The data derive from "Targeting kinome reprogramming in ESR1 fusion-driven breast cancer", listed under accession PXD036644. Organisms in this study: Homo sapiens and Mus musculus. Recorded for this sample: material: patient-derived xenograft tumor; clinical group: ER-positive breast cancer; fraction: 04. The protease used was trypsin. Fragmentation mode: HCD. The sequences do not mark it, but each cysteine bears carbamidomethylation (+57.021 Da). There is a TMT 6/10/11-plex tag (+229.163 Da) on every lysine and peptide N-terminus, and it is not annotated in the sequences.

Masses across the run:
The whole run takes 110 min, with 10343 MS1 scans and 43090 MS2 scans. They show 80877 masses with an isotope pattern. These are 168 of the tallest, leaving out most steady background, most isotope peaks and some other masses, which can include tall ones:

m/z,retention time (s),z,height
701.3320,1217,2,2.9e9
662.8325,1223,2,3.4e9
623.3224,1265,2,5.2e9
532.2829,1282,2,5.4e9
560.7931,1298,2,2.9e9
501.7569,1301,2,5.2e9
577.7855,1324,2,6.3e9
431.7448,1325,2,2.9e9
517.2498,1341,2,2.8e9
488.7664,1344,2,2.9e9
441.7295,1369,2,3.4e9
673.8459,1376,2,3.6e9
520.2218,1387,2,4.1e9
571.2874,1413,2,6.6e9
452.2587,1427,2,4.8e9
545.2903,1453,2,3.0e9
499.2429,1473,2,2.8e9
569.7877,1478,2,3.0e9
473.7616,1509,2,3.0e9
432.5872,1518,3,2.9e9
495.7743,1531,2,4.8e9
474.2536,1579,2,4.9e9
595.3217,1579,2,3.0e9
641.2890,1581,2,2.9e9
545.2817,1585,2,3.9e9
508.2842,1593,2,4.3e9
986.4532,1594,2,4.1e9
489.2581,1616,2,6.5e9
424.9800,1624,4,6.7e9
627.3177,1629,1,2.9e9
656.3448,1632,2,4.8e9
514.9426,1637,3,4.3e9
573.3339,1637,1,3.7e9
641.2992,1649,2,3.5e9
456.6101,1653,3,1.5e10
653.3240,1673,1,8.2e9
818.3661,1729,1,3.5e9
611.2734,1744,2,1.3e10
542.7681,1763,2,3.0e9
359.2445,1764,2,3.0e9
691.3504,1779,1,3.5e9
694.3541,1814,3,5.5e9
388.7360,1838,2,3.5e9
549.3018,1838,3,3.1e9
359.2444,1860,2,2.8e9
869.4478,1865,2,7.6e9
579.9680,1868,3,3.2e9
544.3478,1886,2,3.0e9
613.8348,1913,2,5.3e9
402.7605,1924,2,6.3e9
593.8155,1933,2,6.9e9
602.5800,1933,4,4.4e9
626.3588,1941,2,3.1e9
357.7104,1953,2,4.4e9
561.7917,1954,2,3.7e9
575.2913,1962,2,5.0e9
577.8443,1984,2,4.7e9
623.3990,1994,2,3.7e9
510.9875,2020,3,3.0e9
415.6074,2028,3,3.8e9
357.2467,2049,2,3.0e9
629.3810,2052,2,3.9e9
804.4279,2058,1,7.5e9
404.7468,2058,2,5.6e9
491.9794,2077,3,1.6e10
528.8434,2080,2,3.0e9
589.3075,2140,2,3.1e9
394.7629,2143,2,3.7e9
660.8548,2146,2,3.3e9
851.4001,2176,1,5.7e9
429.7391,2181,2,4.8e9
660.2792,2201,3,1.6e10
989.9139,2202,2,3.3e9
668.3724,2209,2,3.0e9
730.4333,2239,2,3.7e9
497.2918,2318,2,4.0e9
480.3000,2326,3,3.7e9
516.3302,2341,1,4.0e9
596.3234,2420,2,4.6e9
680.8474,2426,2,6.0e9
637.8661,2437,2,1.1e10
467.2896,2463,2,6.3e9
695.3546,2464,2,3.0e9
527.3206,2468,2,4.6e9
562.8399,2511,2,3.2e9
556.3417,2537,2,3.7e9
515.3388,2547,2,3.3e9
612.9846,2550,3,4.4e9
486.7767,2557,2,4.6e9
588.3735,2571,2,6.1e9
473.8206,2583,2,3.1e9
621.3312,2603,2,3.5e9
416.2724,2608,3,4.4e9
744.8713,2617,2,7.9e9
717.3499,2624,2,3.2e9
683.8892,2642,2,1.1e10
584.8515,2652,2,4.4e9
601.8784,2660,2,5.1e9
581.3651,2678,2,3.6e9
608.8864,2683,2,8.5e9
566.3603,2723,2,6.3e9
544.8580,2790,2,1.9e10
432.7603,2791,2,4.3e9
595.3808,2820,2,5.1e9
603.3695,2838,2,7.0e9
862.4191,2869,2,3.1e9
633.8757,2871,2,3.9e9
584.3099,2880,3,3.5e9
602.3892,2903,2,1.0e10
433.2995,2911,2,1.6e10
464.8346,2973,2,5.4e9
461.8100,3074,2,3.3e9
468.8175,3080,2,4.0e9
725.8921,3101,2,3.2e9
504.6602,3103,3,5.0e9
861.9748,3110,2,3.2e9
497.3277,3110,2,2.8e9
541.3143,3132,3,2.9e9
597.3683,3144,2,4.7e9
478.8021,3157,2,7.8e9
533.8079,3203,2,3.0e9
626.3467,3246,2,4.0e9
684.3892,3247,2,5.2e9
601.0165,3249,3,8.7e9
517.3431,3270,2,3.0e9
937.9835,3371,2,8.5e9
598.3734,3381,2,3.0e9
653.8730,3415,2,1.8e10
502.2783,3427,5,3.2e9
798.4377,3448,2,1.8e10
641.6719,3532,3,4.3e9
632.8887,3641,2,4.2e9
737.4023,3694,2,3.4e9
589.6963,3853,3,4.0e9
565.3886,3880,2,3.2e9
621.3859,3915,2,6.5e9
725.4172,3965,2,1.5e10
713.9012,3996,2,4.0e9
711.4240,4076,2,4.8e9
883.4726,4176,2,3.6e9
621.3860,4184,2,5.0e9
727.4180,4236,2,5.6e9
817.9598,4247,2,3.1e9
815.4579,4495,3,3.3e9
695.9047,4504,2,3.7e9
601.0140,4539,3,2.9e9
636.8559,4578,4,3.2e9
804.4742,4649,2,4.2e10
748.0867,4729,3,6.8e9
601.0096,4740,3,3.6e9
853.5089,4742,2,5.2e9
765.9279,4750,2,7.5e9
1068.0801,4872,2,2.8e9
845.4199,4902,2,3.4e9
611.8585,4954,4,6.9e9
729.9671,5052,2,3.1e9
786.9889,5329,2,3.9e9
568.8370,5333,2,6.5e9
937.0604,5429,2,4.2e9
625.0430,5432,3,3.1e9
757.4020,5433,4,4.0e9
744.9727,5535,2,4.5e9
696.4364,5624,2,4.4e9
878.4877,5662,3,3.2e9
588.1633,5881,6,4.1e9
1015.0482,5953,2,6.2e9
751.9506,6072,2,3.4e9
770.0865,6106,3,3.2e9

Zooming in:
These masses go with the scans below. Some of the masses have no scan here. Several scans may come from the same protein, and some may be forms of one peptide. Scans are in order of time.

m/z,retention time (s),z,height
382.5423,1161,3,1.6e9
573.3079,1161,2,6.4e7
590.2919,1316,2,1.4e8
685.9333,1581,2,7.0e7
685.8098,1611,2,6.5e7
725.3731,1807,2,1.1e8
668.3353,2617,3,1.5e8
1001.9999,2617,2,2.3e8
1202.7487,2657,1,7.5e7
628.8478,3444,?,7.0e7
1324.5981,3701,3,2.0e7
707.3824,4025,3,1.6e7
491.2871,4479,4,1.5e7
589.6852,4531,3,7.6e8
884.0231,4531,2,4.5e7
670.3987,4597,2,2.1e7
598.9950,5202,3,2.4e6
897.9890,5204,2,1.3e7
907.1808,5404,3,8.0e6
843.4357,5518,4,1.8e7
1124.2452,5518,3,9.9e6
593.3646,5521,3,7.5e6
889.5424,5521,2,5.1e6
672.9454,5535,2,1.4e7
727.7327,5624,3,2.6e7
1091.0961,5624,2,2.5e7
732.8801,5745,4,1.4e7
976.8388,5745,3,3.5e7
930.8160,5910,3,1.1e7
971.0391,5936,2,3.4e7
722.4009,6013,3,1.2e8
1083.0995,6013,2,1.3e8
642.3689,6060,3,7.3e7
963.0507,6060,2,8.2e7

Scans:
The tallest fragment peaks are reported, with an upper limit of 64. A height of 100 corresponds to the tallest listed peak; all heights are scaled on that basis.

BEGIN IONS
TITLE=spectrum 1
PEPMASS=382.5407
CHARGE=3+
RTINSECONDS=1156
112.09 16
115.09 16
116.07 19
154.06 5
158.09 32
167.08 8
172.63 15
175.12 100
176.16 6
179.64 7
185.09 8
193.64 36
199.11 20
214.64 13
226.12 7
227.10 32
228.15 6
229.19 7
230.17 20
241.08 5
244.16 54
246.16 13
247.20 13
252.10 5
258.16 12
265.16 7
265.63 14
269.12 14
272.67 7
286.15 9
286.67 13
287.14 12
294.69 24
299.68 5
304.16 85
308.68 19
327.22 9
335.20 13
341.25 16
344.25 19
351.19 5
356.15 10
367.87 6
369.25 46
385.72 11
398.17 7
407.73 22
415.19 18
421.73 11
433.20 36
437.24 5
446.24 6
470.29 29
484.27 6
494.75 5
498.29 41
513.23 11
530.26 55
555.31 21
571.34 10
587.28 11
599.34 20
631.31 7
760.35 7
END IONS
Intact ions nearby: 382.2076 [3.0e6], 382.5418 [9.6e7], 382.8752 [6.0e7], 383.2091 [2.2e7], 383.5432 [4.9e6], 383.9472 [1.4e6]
Annotation: 112.09 = immonium R-NH3; 158.09 = y1-NH3; 175.12 = y1; 193.64 = b1 2+; 199.11 = int. TP; 227.10 = int. PE; 230.17 = cleaved tag; 258.16 = b2 2+; 265.63 = y4 2+; 286.15 = y2-H2O; 287.14 = y2-NH3; 299.68 = b3-H2O 2+; 304.16 = y2; 308.68 = b3 2+; 356.15 = int. PEE; 415.19 = y3-H2O; 421.73 = b5 2+; 433.20 = y3; 498.29 = b2-NH3; 513.23 = y4-NH3; 530.26 = y4; 599.34 = b3-NH3; 631.31 = y5; 760.35 = y6
Plausible peptides:
  RETPEER | very strong
From: Gag-Pol polyprotein (Q1KYL9, Mus musculus)

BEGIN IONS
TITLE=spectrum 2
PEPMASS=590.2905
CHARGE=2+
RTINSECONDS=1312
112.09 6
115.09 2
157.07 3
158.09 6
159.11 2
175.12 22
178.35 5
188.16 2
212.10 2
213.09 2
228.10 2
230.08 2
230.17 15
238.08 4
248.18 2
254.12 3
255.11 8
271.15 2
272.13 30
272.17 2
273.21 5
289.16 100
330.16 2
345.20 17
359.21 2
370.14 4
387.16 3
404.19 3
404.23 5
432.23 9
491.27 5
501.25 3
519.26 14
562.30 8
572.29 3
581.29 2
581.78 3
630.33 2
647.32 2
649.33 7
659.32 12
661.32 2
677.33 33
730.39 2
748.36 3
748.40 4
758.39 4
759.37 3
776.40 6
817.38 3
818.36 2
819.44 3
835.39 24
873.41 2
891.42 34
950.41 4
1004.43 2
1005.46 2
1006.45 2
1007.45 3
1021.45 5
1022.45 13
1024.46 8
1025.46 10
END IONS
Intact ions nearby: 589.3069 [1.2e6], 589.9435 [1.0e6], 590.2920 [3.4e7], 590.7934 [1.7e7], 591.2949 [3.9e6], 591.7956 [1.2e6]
Annotation: 112.09 = immonium R-NH3; 158.09 = y1-NH3; 175.12 = y1; 230.08 = int. DN; 230.17 = cleaved tag; 271.15 = y2-H2O; 272.13 = y2-NH3; 289.16 = y2; 345.20 = b1; 387.16 = y3-NH3; 404.19 = y3; 404.23 = a2; 432.23 = b2; 491.27 = a3; 501.25 = b3-H2O; 519.26 = b3; 572.29 = b4-H2O; 581.29 = precursor-H2O 2+; 581.78 = precursor-NH3 2+; 649.33 = a5; 659.32 = b5-H2O; 661.32 = y6; 677.33 = b5; 748.36 = y7; 748.40 = a6; 758.39 = b6-H2O; 776.40 = b6; 817.38 = y8-H2O; 818.36 = y8-NH3; 835.39 = y8; 873.41 = b7-H2O; 891.42 = b7; 1005.46 = b8
Plausible peptides:
  DSSASVDNR | very strong
From: Ubiquitin carboxyl-terminal hydrolase 47 (USP47, Q96K76, Homo sapiens)

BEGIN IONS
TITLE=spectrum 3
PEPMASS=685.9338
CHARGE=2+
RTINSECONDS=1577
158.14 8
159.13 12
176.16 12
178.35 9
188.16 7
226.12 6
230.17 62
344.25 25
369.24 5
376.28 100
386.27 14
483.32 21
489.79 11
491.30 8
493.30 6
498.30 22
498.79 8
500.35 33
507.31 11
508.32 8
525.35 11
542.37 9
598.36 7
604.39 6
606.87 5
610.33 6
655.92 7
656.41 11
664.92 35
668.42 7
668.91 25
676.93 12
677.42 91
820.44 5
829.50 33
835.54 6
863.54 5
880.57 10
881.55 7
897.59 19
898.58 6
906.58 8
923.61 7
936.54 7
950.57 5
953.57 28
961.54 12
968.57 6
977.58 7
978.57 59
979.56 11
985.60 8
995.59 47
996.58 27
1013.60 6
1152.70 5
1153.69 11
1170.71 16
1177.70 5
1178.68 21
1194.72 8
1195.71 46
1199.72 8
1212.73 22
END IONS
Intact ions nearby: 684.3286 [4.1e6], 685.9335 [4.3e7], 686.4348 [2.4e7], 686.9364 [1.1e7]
Annotation: 226.12 = int. PQ; 230.17 = cleaved tag; 376.28 = y1; 386.27 = b1; 489.79 = b6-NH3 2+; 491.30 = y2; 493.30 = y6 2+; 498.30 = b6 2+; 525.35 = b2-NH3; 542.37 = b2; 604.39 = y3; 676.93 = precursor-H2O 2+; 677.42 = precursor-NH3 2+; 829.50 = y5; 863.54 = b5-NH3; 880.57 = b5; 968.57 = y6-NH3; 977.58 = b6-H2O; 978.57 = b6-NH3; 985.60 = y6; 995.59 = b6
Plausible peptides:
  RRPQLDK | weak
  RRPQIDK | weak
I/L variants: identical fragment masses.
From: Gag-Pol polyprotein (Q1KYL9, Mus musculus)

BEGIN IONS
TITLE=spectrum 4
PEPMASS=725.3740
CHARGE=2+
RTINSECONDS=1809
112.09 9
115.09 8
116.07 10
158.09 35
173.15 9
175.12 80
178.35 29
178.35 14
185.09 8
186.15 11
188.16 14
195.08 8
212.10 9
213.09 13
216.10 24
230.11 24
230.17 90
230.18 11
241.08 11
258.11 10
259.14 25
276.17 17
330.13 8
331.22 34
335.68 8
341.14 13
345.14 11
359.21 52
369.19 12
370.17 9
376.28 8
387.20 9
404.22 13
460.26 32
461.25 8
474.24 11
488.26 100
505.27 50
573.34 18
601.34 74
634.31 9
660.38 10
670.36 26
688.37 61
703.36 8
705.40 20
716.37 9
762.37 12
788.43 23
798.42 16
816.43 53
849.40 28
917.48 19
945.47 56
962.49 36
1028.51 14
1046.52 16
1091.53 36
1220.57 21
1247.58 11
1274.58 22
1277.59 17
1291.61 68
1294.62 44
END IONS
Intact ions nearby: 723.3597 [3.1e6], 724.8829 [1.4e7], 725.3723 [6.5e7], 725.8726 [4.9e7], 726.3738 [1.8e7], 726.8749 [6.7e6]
Annotation: 112.09 = immonium R-NH3; 158.09 = y1-NH3; 175.12 = y1; 212.10 = int. TQ-H2O; 216.10 = int. SQ; 230.11 = int. TQ; 230.17 = cleaved tag; 258.11 = int. QE; 259.14 = y2-NH3; 276.17 = y2; 331.22 = a1; 345.14 = int. SQE; 359.21 = b1; 387.20 = y3-NH3; 404.22 = y3; 460.26 = a2; 488.26 = b2; 505.27 = y4; 573.34 = a3; 601.34 = b3; 634.31 = y5; 660.38 = a4; 670.36 = b4-H2O; 688.37 = b4; 716.37 = precursor-H2O 2+; 762.37 = y6; 788.43 = a5; 798.42 = b5-H2O; 816.43 = b5; 849.40 = y7; 917.48 = a6; 945.47 = b6; 962.49 = y8; 1028.51 = b7-H2O; 1046.52 = b7; 1091.53 = y9
Plausible peptides:
  EELSQETQTR | very strong
From: Envoplakin (EVPL, Q92817, Homo sapiens)

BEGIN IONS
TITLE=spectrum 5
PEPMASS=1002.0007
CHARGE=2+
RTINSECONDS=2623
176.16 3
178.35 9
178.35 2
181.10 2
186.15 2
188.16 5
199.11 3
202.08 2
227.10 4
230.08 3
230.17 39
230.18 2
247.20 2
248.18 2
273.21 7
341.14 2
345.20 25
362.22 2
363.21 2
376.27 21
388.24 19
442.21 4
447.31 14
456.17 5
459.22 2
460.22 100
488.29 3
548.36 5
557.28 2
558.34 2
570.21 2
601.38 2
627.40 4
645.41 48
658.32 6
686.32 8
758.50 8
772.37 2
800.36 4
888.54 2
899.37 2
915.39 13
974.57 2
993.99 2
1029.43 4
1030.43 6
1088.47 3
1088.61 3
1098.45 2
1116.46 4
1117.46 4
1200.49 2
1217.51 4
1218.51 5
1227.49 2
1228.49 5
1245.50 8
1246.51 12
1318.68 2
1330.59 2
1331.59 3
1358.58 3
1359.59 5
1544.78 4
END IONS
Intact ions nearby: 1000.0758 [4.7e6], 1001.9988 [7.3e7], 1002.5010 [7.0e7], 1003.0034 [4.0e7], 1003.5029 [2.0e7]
Annotation: 181.10 = int. PT-H2O; 199.11 = int. PT; 202.08 = int. NS; 227.10 = int. PE; 230.08 = int. ND; 230.17 = cleaved tag; 341.14 = int. PEN; 345.20 = b1; 376.27 = y1; 442.21 = b2-H2O; 447.31 = y2; 456.17 = int. DPEN; 460.22 = b2; 548.36 = y3; 557.28 = b3; 570.21 = int. PENDN; 627.40 = y4-H2O; 645.41 = y4; 658.32 = a4; 686.32 = b4; 758.50 = y5; 772.37 = a5; 800.36 = b5; 915.39 = b6; 974.57 = y7; 1029.43 = b7; 1088.47 = a8; 1088.61 = y8; 1098.45 = b8-H2O; 1116.46 = b8; 1117.46 = b8 isotope; 1217.51 = a9; 1218.51 = a9 isotope; 1227.49 = b9-H2O; 1228.49 = b9-NH3; 1245.50 = b9; 1246.51 = b9 isotope; 1330.59 = a10; 1331.59 = a10 isotope; 1358.58 = b10
Plausible peptides:
  DDPENDNSELPTAK | very strong
From: Ubiquitin carboxyl-terminal hydrolase 7 (USP7, Q93009, Homo sapiens)

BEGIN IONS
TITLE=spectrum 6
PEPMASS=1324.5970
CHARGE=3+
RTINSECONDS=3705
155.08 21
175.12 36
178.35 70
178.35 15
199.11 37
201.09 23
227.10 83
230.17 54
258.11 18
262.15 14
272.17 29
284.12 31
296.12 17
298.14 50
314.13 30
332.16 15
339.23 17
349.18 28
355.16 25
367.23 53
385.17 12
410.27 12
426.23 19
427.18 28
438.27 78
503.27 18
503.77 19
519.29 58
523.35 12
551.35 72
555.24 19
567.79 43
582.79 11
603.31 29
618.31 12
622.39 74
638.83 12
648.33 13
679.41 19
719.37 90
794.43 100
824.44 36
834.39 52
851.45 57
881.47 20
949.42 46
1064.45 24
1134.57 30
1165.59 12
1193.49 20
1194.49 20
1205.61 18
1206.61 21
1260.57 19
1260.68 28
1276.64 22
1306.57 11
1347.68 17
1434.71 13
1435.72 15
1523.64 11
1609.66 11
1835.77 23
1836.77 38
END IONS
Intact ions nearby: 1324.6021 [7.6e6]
Annotation: 155.08 = int. GP; 175.12 = y1; 199.11 = int. PE-CO; 201.09 = int. EA; 227.10 = int. PE; 230.17 = cleaved tag; 258.11 = int. EQ; 262.15 = y2; 284.12 = int. PGE; 296.12 = int. SPE-H2O; 298.14 = int. PEA; 314.13 = int. SPE; 332.16 = y3-NH3; 339.23 = a1; 349.18 = y3; 355.16 = int. PGEA; 367.23 = b1; 385.17 = int. ASPE; 410.27 = a2; 426.23 = b7 2+; 427.18 = int. PEAE; 438.27 = b2; 503.27 = b9 2+; 503.77 = b9 2+ isotope; 519.29 = y5; 523.35 = a3; 551.35 = b3; 555.24 = int. PEAEQ; 567.79 = b10 2+; 603.31 = b11 2+; 622.39 = b4; 638.83 = b12 2+; 648.33 = y6; 679.41 = b5; 719.37 = y7; 794.43 = b6; 834.39 = y8; 851.45 = b7; 949.42 = y9; 1064.45 = y10; 1134.57 = b10; 1193.49 = y11; 1194.49 = y11 isotope; 1205.61 = b11; 1206.61 = b11 isotope; 1276.64 = b12; 1306.57 = y12; 1347.68 = b13; 1434.71 = b14; 1435.72 = b14 isotope; 1609.66 = y15; 1835.77 = y17; 1836.77 = y17 isotope
Plausible peptides:
  HALAGDGPGEAAASPEAEQFPESSELEDDDAEGLSSR via the M+1 peak | strong
From: Sorting nexin-21 (SNX21, Q969T3, Homo sapiens)

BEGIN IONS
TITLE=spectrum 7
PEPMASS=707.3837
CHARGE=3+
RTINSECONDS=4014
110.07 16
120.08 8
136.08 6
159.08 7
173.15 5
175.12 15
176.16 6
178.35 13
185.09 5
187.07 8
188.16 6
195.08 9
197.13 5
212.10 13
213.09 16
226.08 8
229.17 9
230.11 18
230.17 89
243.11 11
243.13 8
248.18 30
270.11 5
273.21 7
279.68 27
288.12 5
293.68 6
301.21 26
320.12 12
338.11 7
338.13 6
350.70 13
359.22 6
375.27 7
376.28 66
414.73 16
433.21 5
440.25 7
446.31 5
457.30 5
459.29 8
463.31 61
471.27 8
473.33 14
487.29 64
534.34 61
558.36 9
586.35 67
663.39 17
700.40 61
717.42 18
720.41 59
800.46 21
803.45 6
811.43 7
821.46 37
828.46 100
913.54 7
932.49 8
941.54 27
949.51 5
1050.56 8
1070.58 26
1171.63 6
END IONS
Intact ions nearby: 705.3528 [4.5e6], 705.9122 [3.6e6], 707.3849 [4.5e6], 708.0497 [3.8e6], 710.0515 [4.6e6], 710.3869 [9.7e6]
Annotation: 159.08 = int. TG; 187.07 = int. GE; 212.10 = int. TQ-H2O; 230.11 = int. TQ; 230.17 = cleaved tag; 243.11 = int. NQ; 243.13 = int. LE; 270.11 = int. TGE-H2O; 273.21 = a1; 288.12 = int. TGE; 301.21 = b1; 376.28 = y1; 459.29 = a2; 463.31 = y2; 487.29 = b2; 534.34 = y3; 558.36 = a3; 586.35 = b3; 663.39 = y4; 700.40 = b4; 720.41 = y5; 800.46 = a5; 803.45 = y6-H2O; 811.43 = b5-NH3; 821.46 = y6; 828.46 = b5; 913.54 = a6; 932.49 = y7-NH3; 941.54 = b6; 949.51 = y7; 1050.56 = y8; 1070.58 = b7; 1171.63 = b8
Plausible peptides:
  AWVNQLETQTGEASK | very strong
From: Ras GTPase-activating-like protein IQGAP2 (IQGAP2, Q13576, Homo sapiens)

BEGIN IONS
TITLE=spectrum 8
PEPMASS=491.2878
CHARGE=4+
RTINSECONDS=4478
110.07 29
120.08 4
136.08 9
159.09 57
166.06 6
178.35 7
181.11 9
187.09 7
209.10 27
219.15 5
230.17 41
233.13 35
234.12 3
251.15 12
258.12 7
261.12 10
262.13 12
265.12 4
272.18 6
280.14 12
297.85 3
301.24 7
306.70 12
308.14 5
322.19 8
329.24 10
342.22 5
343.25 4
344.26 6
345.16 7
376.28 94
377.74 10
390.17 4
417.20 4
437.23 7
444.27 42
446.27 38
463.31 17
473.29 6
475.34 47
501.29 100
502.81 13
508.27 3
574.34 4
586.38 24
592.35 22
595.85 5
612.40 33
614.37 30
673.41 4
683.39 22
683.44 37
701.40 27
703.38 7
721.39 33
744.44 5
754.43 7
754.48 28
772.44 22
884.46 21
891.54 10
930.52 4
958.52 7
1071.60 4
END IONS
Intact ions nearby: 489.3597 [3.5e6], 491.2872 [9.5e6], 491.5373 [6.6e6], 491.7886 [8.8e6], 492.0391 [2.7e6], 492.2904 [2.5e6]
Annotation: 110.07 = immonium H; 159.09 = immonium W; 181.11 = int. HA-CO; 209.10 = int. HA; 230.17 = cleaved tag; 251.15 = int. IH; 258.12 = int. AW; 280.14 = int. HAA; 297.85 = y6 3+; 301.24 = a1; 306.70 = y3 2+; 322.19 = int. IHA; 329.24 = b1; 342.22 = y4 2+; 345.16 = int. SAW; 376.28 = y1; 377.74 = y5 2+; 417.20 = int. HAAH; 437.23 = int. WIH; 444.27 = b2; 446.27 = y6 2+; 473.29 = a3; 475.34 = y2; 501.29 = b3; 502.81 = y7 2+; 508.27 = int. AWIH; 586.38 = a4; 595.85 = y8 2+; 612.40 = y3; 614.37 = b4; 673.41 = a5; 683.39 = b5-H2O; 683.44 = y4; 701.40 = b5; 744.44 = a6; 754.43 = b6-H2O; 754.48 = y5; 772.44 = b6; 891.54 = y6; 930.52 = a7; 958.52 = b7; 1071.60 = b8
Plausible peptides:
  VDGISAWIHAAHVK | very strong
From: Gag-Pol polyprotein (Q1KYL9, Mus musculus)

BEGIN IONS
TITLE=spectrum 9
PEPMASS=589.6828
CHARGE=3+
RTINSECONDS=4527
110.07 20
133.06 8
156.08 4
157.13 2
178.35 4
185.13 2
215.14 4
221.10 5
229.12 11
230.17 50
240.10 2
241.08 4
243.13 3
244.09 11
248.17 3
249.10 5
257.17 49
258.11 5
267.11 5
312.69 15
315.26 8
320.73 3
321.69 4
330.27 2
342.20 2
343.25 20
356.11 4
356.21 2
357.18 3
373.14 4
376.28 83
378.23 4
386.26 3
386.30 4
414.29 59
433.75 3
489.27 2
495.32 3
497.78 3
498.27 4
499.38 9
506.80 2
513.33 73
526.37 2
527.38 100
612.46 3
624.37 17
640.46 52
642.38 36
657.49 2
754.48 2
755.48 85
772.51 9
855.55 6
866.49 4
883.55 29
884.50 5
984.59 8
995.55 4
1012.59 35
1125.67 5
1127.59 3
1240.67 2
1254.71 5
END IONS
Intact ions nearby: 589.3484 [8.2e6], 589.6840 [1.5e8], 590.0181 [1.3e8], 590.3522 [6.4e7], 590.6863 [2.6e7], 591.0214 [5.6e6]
Annotation: 110.07 = immonium H; 157.13 = int. AI-CO; 185.13 = int. AI; 215.14 = int. EL-CO; 229.12 = int. LD; 230.17 = cleaved tag; 240.10 = int. QE-H2O; 243.13 = int. EL; 244.09 = int. DQ; 249.10 = int. EH-H2O; 257.17 = y2 2+; 258.11 = int. QE; 267.11 = int. EH; 312.69 = y3-H2O 2+; 315.26 = a1; 321.69 = y3 2+; 342.20 = int. ILD; 343.25 = b1; 357.18 = int. LDQ; 373.14 = int. DQE; 376.28 = y1; 378.23 = y4 2+; 386.30 = a2; 414.29 = b2; 433.75 = y5-H2O 2+; 495.32 = y2-H2O; 497.78 = y6-H2O 2+; 498.27 = y6-NH3 2+; 499.38 = a3; 513.33 = y2; 527.38 = b3; 612.46 = a4; 624.37 = y3-H2O; 640.46 = b4; 642.38 = y3; 755.48 = b5; 855.55 = a6; 866.49 = y5-H2O; 883.55 = b6; 884.50 = y5; 984.59 = a7; 1012.59 = b7; 1125.67 = b8; 1127.59 = y7; 1240.67 = y8; 1254.71 = b9
Plausible peptides:
  LAILDQELEHK | very strong
From: TP53-binding protein 1 (TP53BP1, Q12888, Homo sapiens)

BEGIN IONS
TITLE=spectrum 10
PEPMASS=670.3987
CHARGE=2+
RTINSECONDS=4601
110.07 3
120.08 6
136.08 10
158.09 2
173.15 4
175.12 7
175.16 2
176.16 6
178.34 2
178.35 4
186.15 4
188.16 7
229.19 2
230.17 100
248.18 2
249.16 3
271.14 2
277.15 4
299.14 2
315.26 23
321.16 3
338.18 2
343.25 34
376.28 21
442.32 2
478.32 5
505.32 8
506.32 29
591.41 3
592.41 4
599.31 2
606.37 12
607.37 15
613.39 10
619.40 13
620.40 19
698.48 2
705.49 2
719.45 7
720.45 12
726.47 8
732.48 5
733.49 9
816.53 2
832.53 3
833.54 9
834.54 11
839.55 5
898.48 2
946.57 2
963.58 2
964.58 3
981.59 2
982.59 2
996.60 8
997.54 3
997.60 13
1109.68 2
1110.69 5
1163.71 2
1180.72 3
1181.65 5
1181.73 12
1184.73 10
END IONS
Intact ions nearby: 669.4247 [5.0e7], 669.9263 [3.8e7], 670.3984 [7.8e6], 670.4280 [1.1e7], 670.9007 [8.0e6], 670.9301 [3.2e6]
Annotation: 136.08 = immonium Y; 158.09 = y1-NH3; 175.12 = y1; 230.17 = cleaved tag; 271.14 = int. VGN; 315.26 = a1; 321.16 = y2-NH3; 338.18 = y2; 343.25 = b1; 442.32 = b2; 613.39 = b4; 698.48 = a5; 726.47 = b5; 839.55 = b6; 898.48 = y7; 997.54 = y8
Plausible peptides:
  IVGNLLYYR | very strong
From: Ras GTPase-activating-like protein IQGAP2 (IQGAP2, Q13576, Homo sapiens)
Apparently also in the isolation window: LYLLTEK (2+, m/z 669.42): 376.28 = y1; 505.32 = y2; 506.32 = b2; 606.37 = y3; 619.40 = b3; 719.45 = y4; 732.48 = b4; 832.53 = y5; 833.54 = b5

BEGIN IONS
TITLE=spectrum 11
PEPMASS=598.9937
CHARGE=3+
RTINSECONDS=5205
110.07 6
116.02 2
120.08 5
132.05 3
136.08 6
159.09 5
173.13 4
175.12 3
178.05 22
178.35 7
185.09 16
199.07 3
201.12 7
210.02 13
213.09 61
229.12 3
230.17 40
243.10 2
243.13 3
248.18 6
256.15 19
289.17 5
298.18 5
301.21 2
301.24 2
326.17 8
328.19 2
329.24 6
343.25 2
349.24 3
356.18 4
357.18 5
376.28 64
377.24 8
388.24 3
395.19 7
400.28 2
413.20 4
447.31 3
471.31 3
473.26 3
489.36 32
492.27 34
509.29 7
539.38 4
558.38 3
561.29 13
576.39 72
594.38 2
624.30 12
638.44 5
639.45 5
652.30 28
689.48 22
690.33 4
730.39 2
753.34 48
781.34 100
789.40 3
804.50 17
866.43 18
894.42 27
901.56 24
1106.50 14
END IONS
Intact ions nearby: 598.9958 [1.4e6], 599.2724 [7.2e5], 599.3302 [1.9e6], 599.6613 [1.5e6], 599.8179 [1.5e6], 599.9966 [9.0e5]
Annotation: 120.08 = immonium F; 173.13 = int. IS-CO; 185.09 = int. PD-CO; 201.12 = int. IS; 213.09 = int. PD; 229.12 = int. DI; 230.17 = cleaved tag; 243.13 = int. EL; 326.17 = int. LPD; 349.24 = a1; 376.28 = y1; 377.24 = b1; 413.20 = int. PDIS; 489.36 = y2; 492.27 = b2; 558.38 = y3-H2O; 576.39 = y3; 624.30 = a3; 652.30 = b3; 689.48 = y4; 753.34 = a4; 781.34 = b4; 804.50 = y5; 866.43 = a5; 894.42 = b5; 901.56 = y6; 1106.50 = b7
Plausible peptides:
  FDCELPDISLK | very strong
From: RB1-inducible coiled-coil protein 1 (RB1CC1, Q8TDY2, Homo sapiens)

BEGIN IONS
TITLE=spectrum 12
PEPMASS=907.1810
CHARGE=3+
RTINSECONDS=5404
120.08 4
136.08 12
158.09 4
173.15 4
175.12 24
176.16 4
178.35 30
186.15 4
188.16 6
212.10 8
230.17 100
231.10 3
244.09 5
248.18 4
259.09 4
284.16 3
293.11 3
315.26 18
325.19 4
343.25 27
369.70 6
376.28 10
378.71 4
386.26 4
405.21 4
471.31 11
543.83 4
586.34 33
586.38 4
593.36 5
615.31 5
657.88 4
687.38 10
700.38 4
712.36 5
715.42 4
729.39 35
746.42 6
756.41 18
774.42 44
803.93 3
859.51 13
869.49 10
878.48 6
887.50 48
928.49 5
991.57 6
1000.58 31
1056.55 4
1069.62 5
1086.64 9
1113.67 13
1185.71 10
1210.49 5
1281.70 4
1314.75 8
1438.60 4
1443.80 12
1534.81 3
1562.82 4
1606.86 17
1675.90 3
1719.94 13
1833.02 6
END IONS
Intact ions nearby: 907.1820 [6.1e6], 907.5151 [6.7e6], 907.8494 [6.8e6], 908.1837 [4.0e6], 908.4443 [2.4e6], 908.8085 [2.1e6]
Annotation: 136.08 = immonium Y; 158.09 = y1-NH3; 175.12 = y1; 212.10 = int. PN; 230.17 = cleaved tag; 231.10 = int. TE; 244.09 = int. QD; 259.09 = int. EE; 293.11 = int. YE; 315.26 = a1; 325.19 = int. PNL; 343.25 = b1; 405.21 = y3; 471.31 = b2; 543.83 = y7 2+; 586.34 = b3; 586.38 = int. EVK; 593.36 = y8 2+; 615.31 = y5-NH3; 657.88 = y9 2+; 687.38 = b4; 712.36 = y6-NH3; 715.42 = int. EEVK; 729.39 = y6; 746.42 = a5; 756.41 = b5-H2O; 774.42 = b5; 803.93 = y11 2+; 859.51 = a6; 869.49 = b6-H2O; 887.50 = b6; 1000.58 = b7; 1069.62 = y7-NH3; 1086.64 = y7; 1113.67 = b8; 1185.71 = y8; 1314.75 = y9; 1443.80 = y10; 1534.81 = b11; 1606.86 = y11; 1719.94 = y12; 1833.02 = y13
Plausible peptides:
  IQDTSLILYEEVKPNLTER | very strong
From: Ubiquitin carboxyl-terminal hydrolase 7 (USP7, Q93009, Homo sapiens)

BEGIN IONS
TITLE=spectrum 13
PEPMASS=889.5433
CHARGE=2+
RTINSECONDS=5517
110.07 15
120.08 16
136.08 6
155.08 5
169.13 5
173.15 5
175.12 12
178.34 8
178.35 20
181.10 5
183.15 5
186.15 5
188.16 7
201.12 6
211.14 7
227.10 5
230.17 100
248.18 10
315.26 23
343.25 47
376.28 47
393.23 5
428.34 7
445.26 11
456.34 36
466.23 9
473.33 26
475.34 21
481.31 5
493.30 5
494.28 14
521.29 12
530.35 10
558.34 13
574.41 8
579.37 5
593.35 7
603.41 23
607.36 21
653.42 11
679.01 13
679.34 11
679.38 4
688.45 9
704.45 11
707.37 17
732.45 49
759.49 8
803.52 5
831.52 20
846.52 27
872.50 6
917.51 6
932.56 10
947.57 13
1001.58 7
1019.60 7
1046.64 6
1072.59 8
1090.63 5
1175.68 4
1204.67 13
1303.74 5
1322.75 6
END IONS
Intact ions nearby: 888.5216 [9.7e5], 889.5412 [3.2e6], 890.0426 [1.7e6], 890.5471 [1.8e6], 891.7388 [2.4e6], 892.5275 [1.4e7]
Annotation: 120.08 = immonium F; 201.12 = int. VT; 230.17 = cleaved tag; 315.26 = a1; 343.25 = b1; 376.28 = y1; 428.34 = a2; 456.34 = b2; 475.34 = y2; 574.41 = y3; 603.41 = b3; 688.45 = y4; 704.45 = a4; 732.45 = b4; 759.49 = y5; 803.52 = a5; 831.52 = b5; 846.52 = y6; 932.56 = b6; 947.57 = y7; 1001.58 = b7-H2O; 1019.60 = b7; 1046.64 = y8; 1090.63 = b8; 1175.68 = y9; 1204.67 = b9; 1303.74 = b10; 1322.75 = y10
Plausible peptides:
  LLFEVTSANVVK | very strong
From: Sorting nexin-21 (SNX21, Q969T3, Homo sapiens)

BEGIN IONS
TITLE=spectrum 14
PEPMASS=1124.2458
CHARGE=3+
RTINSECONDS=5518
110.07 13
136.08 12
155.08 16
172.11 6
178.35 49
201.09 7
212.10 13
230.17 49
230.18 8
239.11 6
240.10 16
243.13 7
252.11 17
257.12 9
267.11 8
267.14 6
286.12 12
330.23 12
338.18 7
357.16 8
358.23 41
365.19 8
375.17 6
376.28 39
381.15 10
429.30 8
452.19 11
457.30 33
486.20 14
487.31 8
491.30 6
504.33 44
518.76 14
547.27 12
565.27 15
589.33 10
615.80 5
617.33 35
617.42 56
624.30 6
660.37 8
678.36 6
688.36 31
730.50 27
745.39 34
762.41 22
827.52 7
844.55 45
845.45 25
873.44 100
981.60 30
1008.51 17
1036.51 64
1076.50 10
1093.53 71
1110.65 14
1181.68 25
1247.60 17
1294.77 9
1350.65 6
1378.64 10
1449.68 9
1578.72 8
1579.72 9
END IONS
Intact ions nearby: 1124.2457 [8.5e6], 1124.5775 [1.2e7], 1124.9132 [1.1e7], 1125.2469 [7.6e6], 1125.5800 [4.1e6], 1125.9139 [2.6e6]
Annotation: 110.07 = immonium H; 136.08 = immonium Y; 155.08 = int. GP; 201.09 = int. AE; 212.10 = int. GPG; 230.17 = cleaved tag; 239.11 = int. EH-CO; 243.13 = int. EL; 252.11 = int. HN; 257.12 = int. QQ; 267.11 = int. EH; 286.12 = int. PGM; 330.23 = a1; 357.16 = int. PGMA; 358.23 = b1; 365.19 = int. HNI; 375.17 = int. YGPG; 376.28 = y1; 381.15 = int. EHN; 429.30 = a2; 452.19 = int. AEHN; 457.30 = b2; 486.20 = int. PGMAE; 487.31 = y2-NH3; 491.30 = y6 2+; 504.33 = y2; 589.33 = a3; 617.33 = b3; 617.42 = y3; 660.37 = a4; 688.36 = b4; 730.50 = y4; 745.39 = b5; 827.52 = y5-NH3; 844.55 = y5; 845.45 = a6; 873.44 = b6; 981.60 = y6; 1008.51 = a7; 1036.51 = b7; 1076.50 = b8-NH3; 1093.53 = b8; 1110.65 = y7; 1181.68 = y8; 1247.60 = b10; 1294.77 = y9; 1350.65 = a11; 1378.64 = b11; 1449.68 = b12; 1578.72 = b13; 1579.72 = b13 isotope
Plausible peptides:
  QVCAGQYGPGMAELEQQIAEHNILQK | very strong
From: Envoplakin (EVPL, Q92817, Homo sapiens)

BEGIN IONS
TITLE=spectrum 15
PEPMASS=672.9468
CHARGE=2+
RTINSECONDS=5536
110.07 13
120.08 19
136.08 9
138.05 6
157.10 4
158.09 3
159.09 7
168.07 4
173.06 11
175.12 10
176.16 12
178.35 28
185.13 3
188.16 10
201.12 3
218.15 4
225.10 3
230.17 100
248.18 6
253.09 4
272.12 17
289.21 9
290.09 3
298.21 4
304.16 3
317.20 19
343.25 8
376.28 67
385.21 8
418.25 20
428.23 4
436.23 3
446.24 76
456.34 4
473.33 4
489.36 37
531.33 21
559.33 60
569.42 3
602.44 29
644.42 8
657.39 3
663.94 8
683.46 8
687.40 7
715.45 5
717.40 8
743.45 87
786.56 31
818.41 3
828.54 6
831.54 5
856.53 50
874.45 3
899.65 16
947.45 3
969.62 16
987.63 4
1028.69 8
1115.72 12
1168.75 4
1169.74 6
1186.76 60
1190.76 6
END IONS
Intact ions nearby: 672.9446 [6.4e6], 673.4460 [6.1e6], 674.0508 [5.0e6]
Annotation: 185.13 = int. LA; 230.17 = cleaved tag; 289.21 = a1; 298.21 = int. ILA; 317.20 = b1; 376.28 = y1; 418.25 = a2; 428.23 = b2-H2O; 446.24 = b2; 489.36 = y2; 531.33 = a3; 559.33 = b3; 602.44 = y3; 663.94 = precursor-H2O 2+; 715.45 = a5; 743.45 = b5; 786.56 = y5; 828.54 = a6; 856.53 = b6; 899.65 = y6; 969.62 = b7; 1028.69 = y7
Plausible peptides:
  SEILALLK | very strong
From: Gag-Pol polyprotein (Q1KYL9, Mus musculus)

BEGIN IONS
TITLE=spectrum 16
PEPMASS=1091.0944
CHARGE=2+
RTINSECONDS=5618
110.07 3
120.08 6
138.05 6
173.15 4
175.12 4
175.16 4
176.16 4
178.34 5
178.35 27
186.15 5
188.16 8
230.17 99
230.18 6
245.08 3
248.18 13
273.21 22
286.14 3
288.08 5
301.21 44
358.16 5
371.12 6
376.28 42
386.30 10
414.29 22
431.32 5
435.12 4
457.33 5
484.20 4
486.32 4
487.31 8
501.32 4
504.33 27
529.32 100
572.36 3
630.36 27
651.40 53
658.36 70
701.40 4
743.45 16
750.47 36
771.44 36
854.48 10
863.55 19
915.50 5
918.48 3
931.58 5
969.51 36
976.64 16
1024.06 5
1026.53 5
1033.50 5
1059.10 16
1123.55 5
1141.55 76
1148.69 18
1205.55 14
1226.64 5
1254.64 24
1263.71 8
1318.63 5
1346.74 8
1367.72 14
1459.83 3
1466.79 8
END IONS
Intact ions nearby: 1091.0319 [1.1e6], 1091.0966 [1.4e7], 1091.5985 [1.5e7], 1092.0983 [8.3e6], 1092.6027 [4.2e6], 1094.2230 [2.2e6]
Annotation: 120.08 = immonium F; 230.17 = cleaved tag; 245.08 = int. DE; 273.21 = a1; 286.14 = int. GDI; 288.08 = int. DGD; 301.21 = b1; 358.16 = int. LDE; 376.28 = y1; 386.30 = a2; 414.29 = b2; 435.12 = int. M[+15.9949]DGD; 486.32 = y2-H2O; 487.31 = y2-NH3; 501.32 = a3; 504.33 = y2; 529.32 = b3; 630.36 = a4; 651.40 = y3; 658.36 = b4; 743.45 = a5; 750.47 = y4; 771.44 = b5; 854.48 = b6-CH4SO; 863.55 = y5; 918.48 = b6; 969.51 = b7-CH4SO; 976.64 = y6; 1026.53 = b8-CH4SO; 1033.50 = b7; 1059.10 = precursor-CH4SO 2+; 1141.55 = b9-CH4SO; 1148.69 = y8; 1205.55 = b9; 1254.64 = b10-CH4SO; 1263.71 = y9; 1318.63 = b10; 1346.74 = y10-CH4SO; 1367.72 = b11-CH4SO; 1459.83 = y11-CH4SO; 1466.79 = b12-CH4SO
Plausible peptides:
  ALDELM[+15.9949]DGDIIVFQK | very strong
From: Ubiquitin carboxyl-terminal hydrolase 7 (USP7, Q93009, Homo sapiens)

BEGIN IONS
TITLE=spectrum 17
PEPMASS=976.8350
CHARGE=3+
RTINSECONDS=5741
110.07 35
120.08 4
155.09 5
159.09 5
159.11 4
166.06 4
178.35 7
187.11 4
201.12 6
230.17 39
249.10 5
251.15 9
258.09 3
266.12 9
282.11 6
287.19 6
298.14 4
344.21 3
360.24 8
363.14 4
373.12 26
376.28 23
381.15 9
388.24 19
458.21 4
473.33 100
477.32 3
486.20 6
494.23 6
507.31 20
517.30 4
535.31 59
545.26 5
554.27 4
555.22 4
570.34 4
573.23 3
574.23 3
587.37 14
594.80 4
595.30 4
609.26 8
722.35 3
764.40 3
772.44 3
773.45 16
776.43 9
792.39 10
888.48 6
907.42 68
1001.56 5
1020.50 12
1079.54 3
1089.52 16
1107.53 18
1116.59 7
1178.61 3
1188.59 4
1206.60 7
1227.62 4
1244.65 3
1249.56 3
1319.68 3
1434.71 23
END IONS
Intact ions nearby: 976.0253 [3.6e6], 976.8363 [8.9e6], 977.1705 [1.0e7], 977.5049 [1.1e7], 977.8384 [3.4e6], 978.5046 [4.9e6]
Annotation: 110.07 = immonium H; 120.08 = immonium F; 159.09 = immonium W; 159.11 = int. SV-CO; 187.11 = int. SV; 201.12 = int. IS; 230.17 = cleaved tag; 251.15 = int. IH; 258.09 = int. PC; 266.12 = int. HQ; 287.19 = b1; 360.24 = a2; 373.12 = int. PCD; 376.28 = y1; 381.15 = int. HQD; 388.24 = b2; 473.33 = y2; 486.20 = int. PCDI; 494.23 = int. DIHQ; 507.31 = a3; 517.30 = b3-H2O; 535.31 = b3; 570.34 = y3-NH3; 573.23 = int. PCDIS; 587.37 = y3; 764.40 = a5; 773.45 = y4; 792.39 = b5; 888.48 = y5; 907.42 = b6; 1001.56 = y6; 1020.50 = b7; 1079.54 = a8; 1089.52 = b8-H2O; 1107.53 = b8; 1116.59 = y7; 1178.61 = a9; 1188.59 = b9-H2O; 1206.60 = b9; 1227.62 = y8-NH3; 1244.65 = y8; 1319.68 = b10; 1434.71 = b11
Plausible peptides:
  GTFPCDISVLDIHQDLDWNPK | very strong
From: Ubiquitin carboxyl-terminal hydrolase 47 (USP47, Q96K76, Homo sapiens)

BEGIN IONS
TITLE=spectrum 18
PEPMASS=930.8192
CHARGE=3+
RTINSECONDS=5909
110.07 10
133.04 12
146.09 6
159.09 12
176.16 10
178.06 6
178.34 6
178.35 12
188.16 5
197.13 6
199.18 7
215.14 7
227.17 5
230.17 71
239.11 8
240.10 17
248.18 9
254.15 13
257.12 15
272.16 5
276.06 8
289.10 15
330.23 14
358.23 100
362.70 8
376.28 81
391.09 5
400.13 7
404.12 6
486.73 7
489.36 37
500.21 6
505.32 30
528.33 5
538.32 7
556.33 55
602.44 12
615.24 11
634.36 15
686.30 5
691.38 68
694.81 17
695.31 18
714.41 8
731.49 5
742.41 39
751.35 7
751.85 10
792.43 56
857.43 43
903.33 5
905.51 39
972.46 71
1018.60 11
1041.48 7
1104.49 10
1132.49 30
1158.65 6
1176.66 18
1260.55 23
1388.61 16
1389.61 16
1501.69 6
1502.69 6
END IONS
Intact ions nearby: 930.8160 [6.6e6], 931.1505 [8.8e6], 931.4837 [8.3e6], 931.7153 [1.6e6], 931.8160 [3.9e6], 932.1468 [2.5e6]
Annotation: 133.04 = immonium C(cam); 159.09 = immonium W; 197.13 = int. TL-H2O; 199.18 = int. LL-CO; 215.14 = int. TL; 227.17 = int. LL; 230.17 = cleaved tag; 254.15 = int. LGT-H2O; 257.12 = int. QQ; 272.16 = int. LGT; 276.06 = int. DC; 289.10 = int. CQ; 330.23 = a1; 358.23 = b1; 376.28 = y1; 391.09 = int. DDC; 404.12 = int. DCQ; 500.21 = int. PTWD; 505.32 = y2; 528.33 = a3; 538.32 = b3-H2O; 556.33 = b3; 615.24 = int. PTWDD; 634.36 = y3; 691.38 = y4; 714.41 = a4; 742.41 = b4; 792.43 = y5; 857.43 = b5; 905.51 = y6; 972.46 = b6; 1018.60 = y7; 1104.49 = a7; 1132.49 = b7; 1158.65 = y9-H2O; 1176.66 = y9; 1260.55 = b8; 1388.61 = b9; 1389.61 = b9 isotope; 1501.69 = b10; 1502.69 = b10 isotope
Plausible peptides:
  QPTWDDCQQLLGTLLTGEEK | very strong
From: Gag-Pol polyprotein (Q1KYL9, Mus musculus)

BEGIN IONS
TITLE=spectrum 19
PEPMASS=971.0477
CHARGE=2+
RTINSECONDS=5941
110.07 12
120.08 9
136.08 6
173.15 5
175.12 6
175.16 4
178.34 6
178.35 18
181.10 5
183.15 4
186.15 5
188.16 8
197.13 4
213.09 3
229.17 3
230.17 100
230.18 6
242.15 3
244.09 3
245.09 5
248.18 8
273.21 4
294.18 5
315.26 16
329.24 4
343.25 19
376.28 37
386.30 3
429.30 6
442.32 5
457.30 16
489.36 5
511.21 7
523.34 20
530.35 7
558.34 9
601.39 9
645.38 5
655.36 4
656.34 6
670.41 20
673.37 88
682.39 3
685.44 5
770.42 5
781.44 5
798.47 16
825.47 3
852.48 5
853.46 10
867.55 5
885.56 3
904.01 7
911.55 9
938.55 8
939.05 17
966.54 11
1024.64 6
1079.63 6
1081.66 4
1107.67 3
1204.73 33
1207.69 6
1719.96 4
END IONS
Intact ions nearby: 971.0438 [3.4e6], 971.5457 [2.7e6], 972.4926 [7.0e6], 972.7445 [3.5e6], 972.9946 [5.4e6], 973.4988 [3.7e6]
Annotation: 120.08 = immonium F; 213.09 = int. DP; 230.17 = cleaved tag; 242.15 = int. LQ; 245.09 = int. PM[+15.9949]; 315.26 = a1; 343.25 = b1; 376.28 = y1; 429.30 = a2; 457.30 = b2; 523.34 = y2; 530.35 = a3; 558.34 = b3; 645.38 = a4; 655.36 = b4-H2O; 656.34 = b4-NH3; 670.41 = y3; 673.37 = b4; 770.42 = b5; 781.44 = y4-NH3; 798.47 = y4; 853.46 = b6-CH4SO; 911.55 = y5; 939.05 = precursor-CH4SO 2+; 966.54 = b7-CH4SO; 1024.64 = y6; 1079.63 = b8-CH4SO; 1107.67 = y7-CH4SO; 1204.73 = y8-CH4SO; 1207.69 = b9-CH4SO
Plausible peptides:
  LNTDPM[+15.9949]LLQFFK | very strong
From: Ubiquitin carboxyl-terminal hydrolase 7 (USP7, Q93009, Homo sapiens)

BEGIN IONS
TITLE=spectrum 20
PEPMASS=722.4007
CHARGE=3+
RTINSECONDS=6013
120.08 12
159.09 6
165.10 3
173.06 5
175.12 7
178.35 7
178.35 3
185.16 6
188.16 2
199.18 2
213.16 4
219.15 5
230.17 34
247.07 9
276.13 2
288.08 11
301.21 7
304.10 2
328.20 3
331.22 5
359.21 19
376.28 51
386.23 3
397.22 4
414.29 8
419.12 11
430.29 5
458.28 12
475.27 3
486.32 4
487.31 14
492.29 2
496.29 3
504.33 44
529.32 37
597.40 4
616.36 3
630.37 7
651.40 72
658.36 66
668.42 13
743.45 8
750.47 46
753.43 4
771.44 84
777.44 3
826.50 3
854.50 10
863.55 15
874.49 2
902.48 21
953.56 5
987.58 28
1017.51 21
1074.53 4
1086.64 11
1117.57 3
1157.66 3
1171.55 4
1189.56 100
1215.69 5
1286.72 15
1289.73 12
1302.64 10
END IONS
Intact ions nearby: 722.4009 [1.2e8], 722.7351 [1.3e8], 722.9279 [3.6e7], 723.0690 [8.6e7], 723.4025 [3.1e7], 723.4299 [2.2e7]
Relative to scan 16, this peptide measures about 15.99 Da lighter. Recurring here: that scan's b3, b4, b5, y1, y2, y3, y4 and y5. Moved by the same mass: scan 16's b6 to 902.48, b7 to 1017.51, b9 to 1189.56, b10 to 1302.64.
Annotation: 120.08 = immonium F; 173.06 = int. DG; 185.16 = int. IV-CO; 213.16 = int. IV; 230.17 = cleaved tag; 247.07 = int. MD; 276.13 = int. FQ; 288.08 = int. DGD; 301.21 = b1; 304.10 = int. MDG; 376.28 = y1; 414.29 = b2; 419.12 = int. MDGD; 486.32 = y2-H2O; 487.31 = y2-NH3; 504.33 = y2; 529.32 = b3; 630.37 = a4; 651.40 = y3; 658.36 = b4; 743.45 = a5; 750.47 = y4; 753.43 = b5-H2O; 771.44 = b5; 863.55 = y5; 874.49 = a6; 902.48 = b6; 1017.51 = b7; 1074.53 = b8; 1171.55 = b9-H2O; 1189.56 = b9; 1302.64 = b10
Plausible peptides:
  ALDELMDGDIIVFQK | very strong
From: Ubiquitin carboxyl-terminal hydrolase 7 (USP7, Q93009, Homo sapiens)

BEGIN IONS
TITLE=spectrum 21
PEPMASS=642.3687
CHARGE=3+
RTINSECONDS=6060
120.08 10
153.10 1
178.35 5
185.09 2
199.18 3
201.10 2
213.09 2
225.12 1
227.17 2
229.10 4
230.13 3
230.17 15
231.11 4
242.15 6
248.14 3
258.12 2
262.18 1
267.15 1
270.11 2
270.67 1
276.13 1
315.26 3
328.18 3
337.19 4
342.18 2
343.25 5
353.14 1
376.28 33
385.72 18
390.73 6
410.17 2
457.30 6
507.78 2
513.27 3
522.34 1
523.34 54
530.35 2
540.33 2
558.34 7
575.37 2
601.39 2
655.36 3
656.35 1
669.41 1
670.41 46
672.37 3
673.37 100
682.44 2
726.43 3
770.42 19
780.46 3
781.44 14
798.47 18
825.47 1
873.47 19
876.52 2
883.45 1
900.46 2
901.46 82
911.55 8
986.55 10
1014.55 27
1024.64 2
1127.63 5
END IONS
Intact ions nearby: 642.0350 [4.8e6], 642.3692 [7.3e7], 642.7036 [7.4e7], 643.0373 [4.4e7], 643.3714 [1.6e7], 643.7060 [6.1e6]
Relative to scan 19, this peptide measures about 16.00 Da lighter. Shared peaks include that scan's b4, b5, y1, y2, y3, y4, y5 and y6.
Annotation: 120.08 = immonium F; 185.09 = int. DP-CO; 199.18 = int. LL-CO; 201.10 = int. PM-CO; 213.09 = int. DP; 227.17 = int. LL; 229.10 = int. PM; 230.17 = cleaved tag; 242.15 = int. LQ; 248.14 = int. QF-CO; 262.18 = y2 2+; 276.13 = int. QF; 315.26 = a1; 342.18 = int. PML; 343.25 = b1; 376.28 = y1; 457.30 = b2; 523.34 = y2; 530.35 = a3; 540.33 = b3-H2O; 558.34 = b3; 655.36 = b4-H2O; 656.35 = b4-NH3; 670.41 = y3; 673.37 = b4; 770.42 = b5; 780.46 = y4-H2O; 781.44 = y4-NH3; 798.47 = y4; 873.47 = a6; 883.45 = b6-H2O; 901.46 = b6; 911.55 = y5; 986.55 = a7; 1014.55 = b7; 1024.64 = y6; 1127.63 = b8
Plausible peptides:
  LNTDPMLLQFFK | very strong
From: Ubiquitin carboxyl-terminal hydrolase 7 (USP7, Q93009, Homo sapiens)

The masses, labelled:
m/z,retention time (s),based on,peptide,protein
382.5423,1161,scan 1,RETPEER,Gag-Pol polyprotein (Q1KYL9)
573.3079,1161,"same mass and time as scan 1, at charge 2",RETPEER,Gag-Pol polyprotein (Q1KYL9)
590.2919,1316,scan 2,DSSASVDNR,USP47
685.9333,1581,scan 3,RRPQLDK (I or L uncertain),Gag-Pol polyprotein (Q1KYL9)
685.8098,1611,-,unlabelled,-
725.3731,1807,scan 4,EELSQETQTR,EVPL
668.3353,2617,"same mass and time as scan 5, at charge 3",DDPENDNSELPTAK,USP7
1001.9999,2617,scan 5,DDPENDNSELPTAK,USP7
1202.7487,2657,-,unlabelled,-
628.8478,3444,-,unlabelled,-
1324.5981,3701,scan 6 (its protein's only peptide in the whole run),HALAGDGPGEAAASPEAEQFPESSELEDDDAEGLSSR via the M+1 peak,SNX21 (rests on one peptide)
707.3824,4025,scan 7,AWVNQLETQTGEASK,IQGAP2
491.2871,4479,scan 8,VDGISAWIHAAHVK,Gag-Pol polyprotein (Q1KYL9)
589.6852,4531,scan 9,LAILDQELEHK,TP53BP1
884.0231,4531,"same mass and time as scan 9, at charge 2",LAILDQELEHK,TP53BP1
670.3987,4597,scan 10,IVGNLLYYR,IQGAP2
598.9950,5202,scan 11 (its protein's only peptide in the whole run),FDCELPDISLK,RB1CC1 (rests on one peptide)
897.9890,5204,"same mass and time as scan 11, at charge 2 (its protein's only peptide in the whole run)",FDCELPDISLK,RB1CC1 (rests on one peptide)
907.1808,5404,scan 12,IQDTSLILYEEVKPNLTER,USP7
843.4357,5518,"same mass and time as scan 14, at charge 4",QVCAGQYGPGMAELEQQIAEHNILQK,EVPL
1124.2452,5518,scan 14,QVCAGQYGPGMAELEQQIAEHNILQK,EVPL
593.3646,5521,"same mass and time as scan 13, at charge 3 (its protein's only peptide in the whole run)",LLFEVTSANVVK,SNX21 (rests on one peptide)
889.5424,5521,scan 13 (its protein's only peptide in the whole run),LLFEVTSANVVK,SNX21 (rests on one peptide)
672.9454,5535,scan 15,SEILALLK,Gag-Pol polyprotein (Q1KYL9)
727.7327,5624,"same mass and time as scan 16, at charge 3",ALDELM[+15.9949]DGDIIVFQK,USP7
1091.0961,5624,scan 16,ALDELM[+15.9949]DGDIIVFQK,USP7
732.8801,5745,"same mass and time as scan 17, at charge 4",GTFPCDISVLDIHQDLDWNPK,USP47
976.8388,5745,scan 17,GTFPCDISVLDIHQDLDWNPK,USP47
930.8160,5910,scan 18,QPTWDDCQQLLGTLLTGEEK,Gag-Pol polyprotein (Q1KYL9)
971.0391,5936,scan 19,LNTDPM[+15.9949]LLQFFK,USP7
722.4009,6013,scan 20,ALDELMDGDIIVFQK,USP7
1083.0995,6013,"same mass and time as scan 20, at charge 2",ALDELMDGDIIVFQK,USP7
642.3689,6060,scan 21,LNTDPMLLQFFK,USP7
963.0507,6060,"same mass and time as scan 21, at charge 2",LNTDPMLLQFFK,USP7

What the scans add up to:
- Scans 1, 3, 8, 15 and 18: 5 peptides of Gag-Pol polyprotein (Q1KYL9, Mus musculus). These scans cover residues 263-282, 433-439, 494-500, 1273-1280 and 1692-1705 of its 1734 residues.
- Scans 2 and 17: 2 peptides of Ubiquitin carboxyl-terminal hydrolase 47 (USP47, Q96K76, Homo sapiens). These scans cover residues 916-924 and 1277-1297 of its 1375 residues.
- Scans 4 and 14: 2 peptides of Envoplakin (EVPL, Q92817, Homo sapiens). These scans cover residues 162-187 and 1669-1678 of its 2033 residues.
- Scans 5, 12, 16, 19, 20 and 21: 4 peptides of Ubiquitin carboxyl-terminal hydrolase 7 (USP7, Q93009, Homo sapiens). These scans cover residues 727-745, 756-784 and 830-841 of its 1102 residues.
- Scans 6 and 13: 2 peptides of Sorting nexin-21 (SNX21, Q969T3, Homo sapiens). These scans cover residues 20-56 and 131-142 of its 373 residues.
- Scans 7 and 10: 2 peptides of Ras GTPase-activating-like protein IQGAP2 (IQGAP2, Q13576, Homo sapiens). These scans cover residues 1010-1024 and 1099-1107 of its 1575 residues.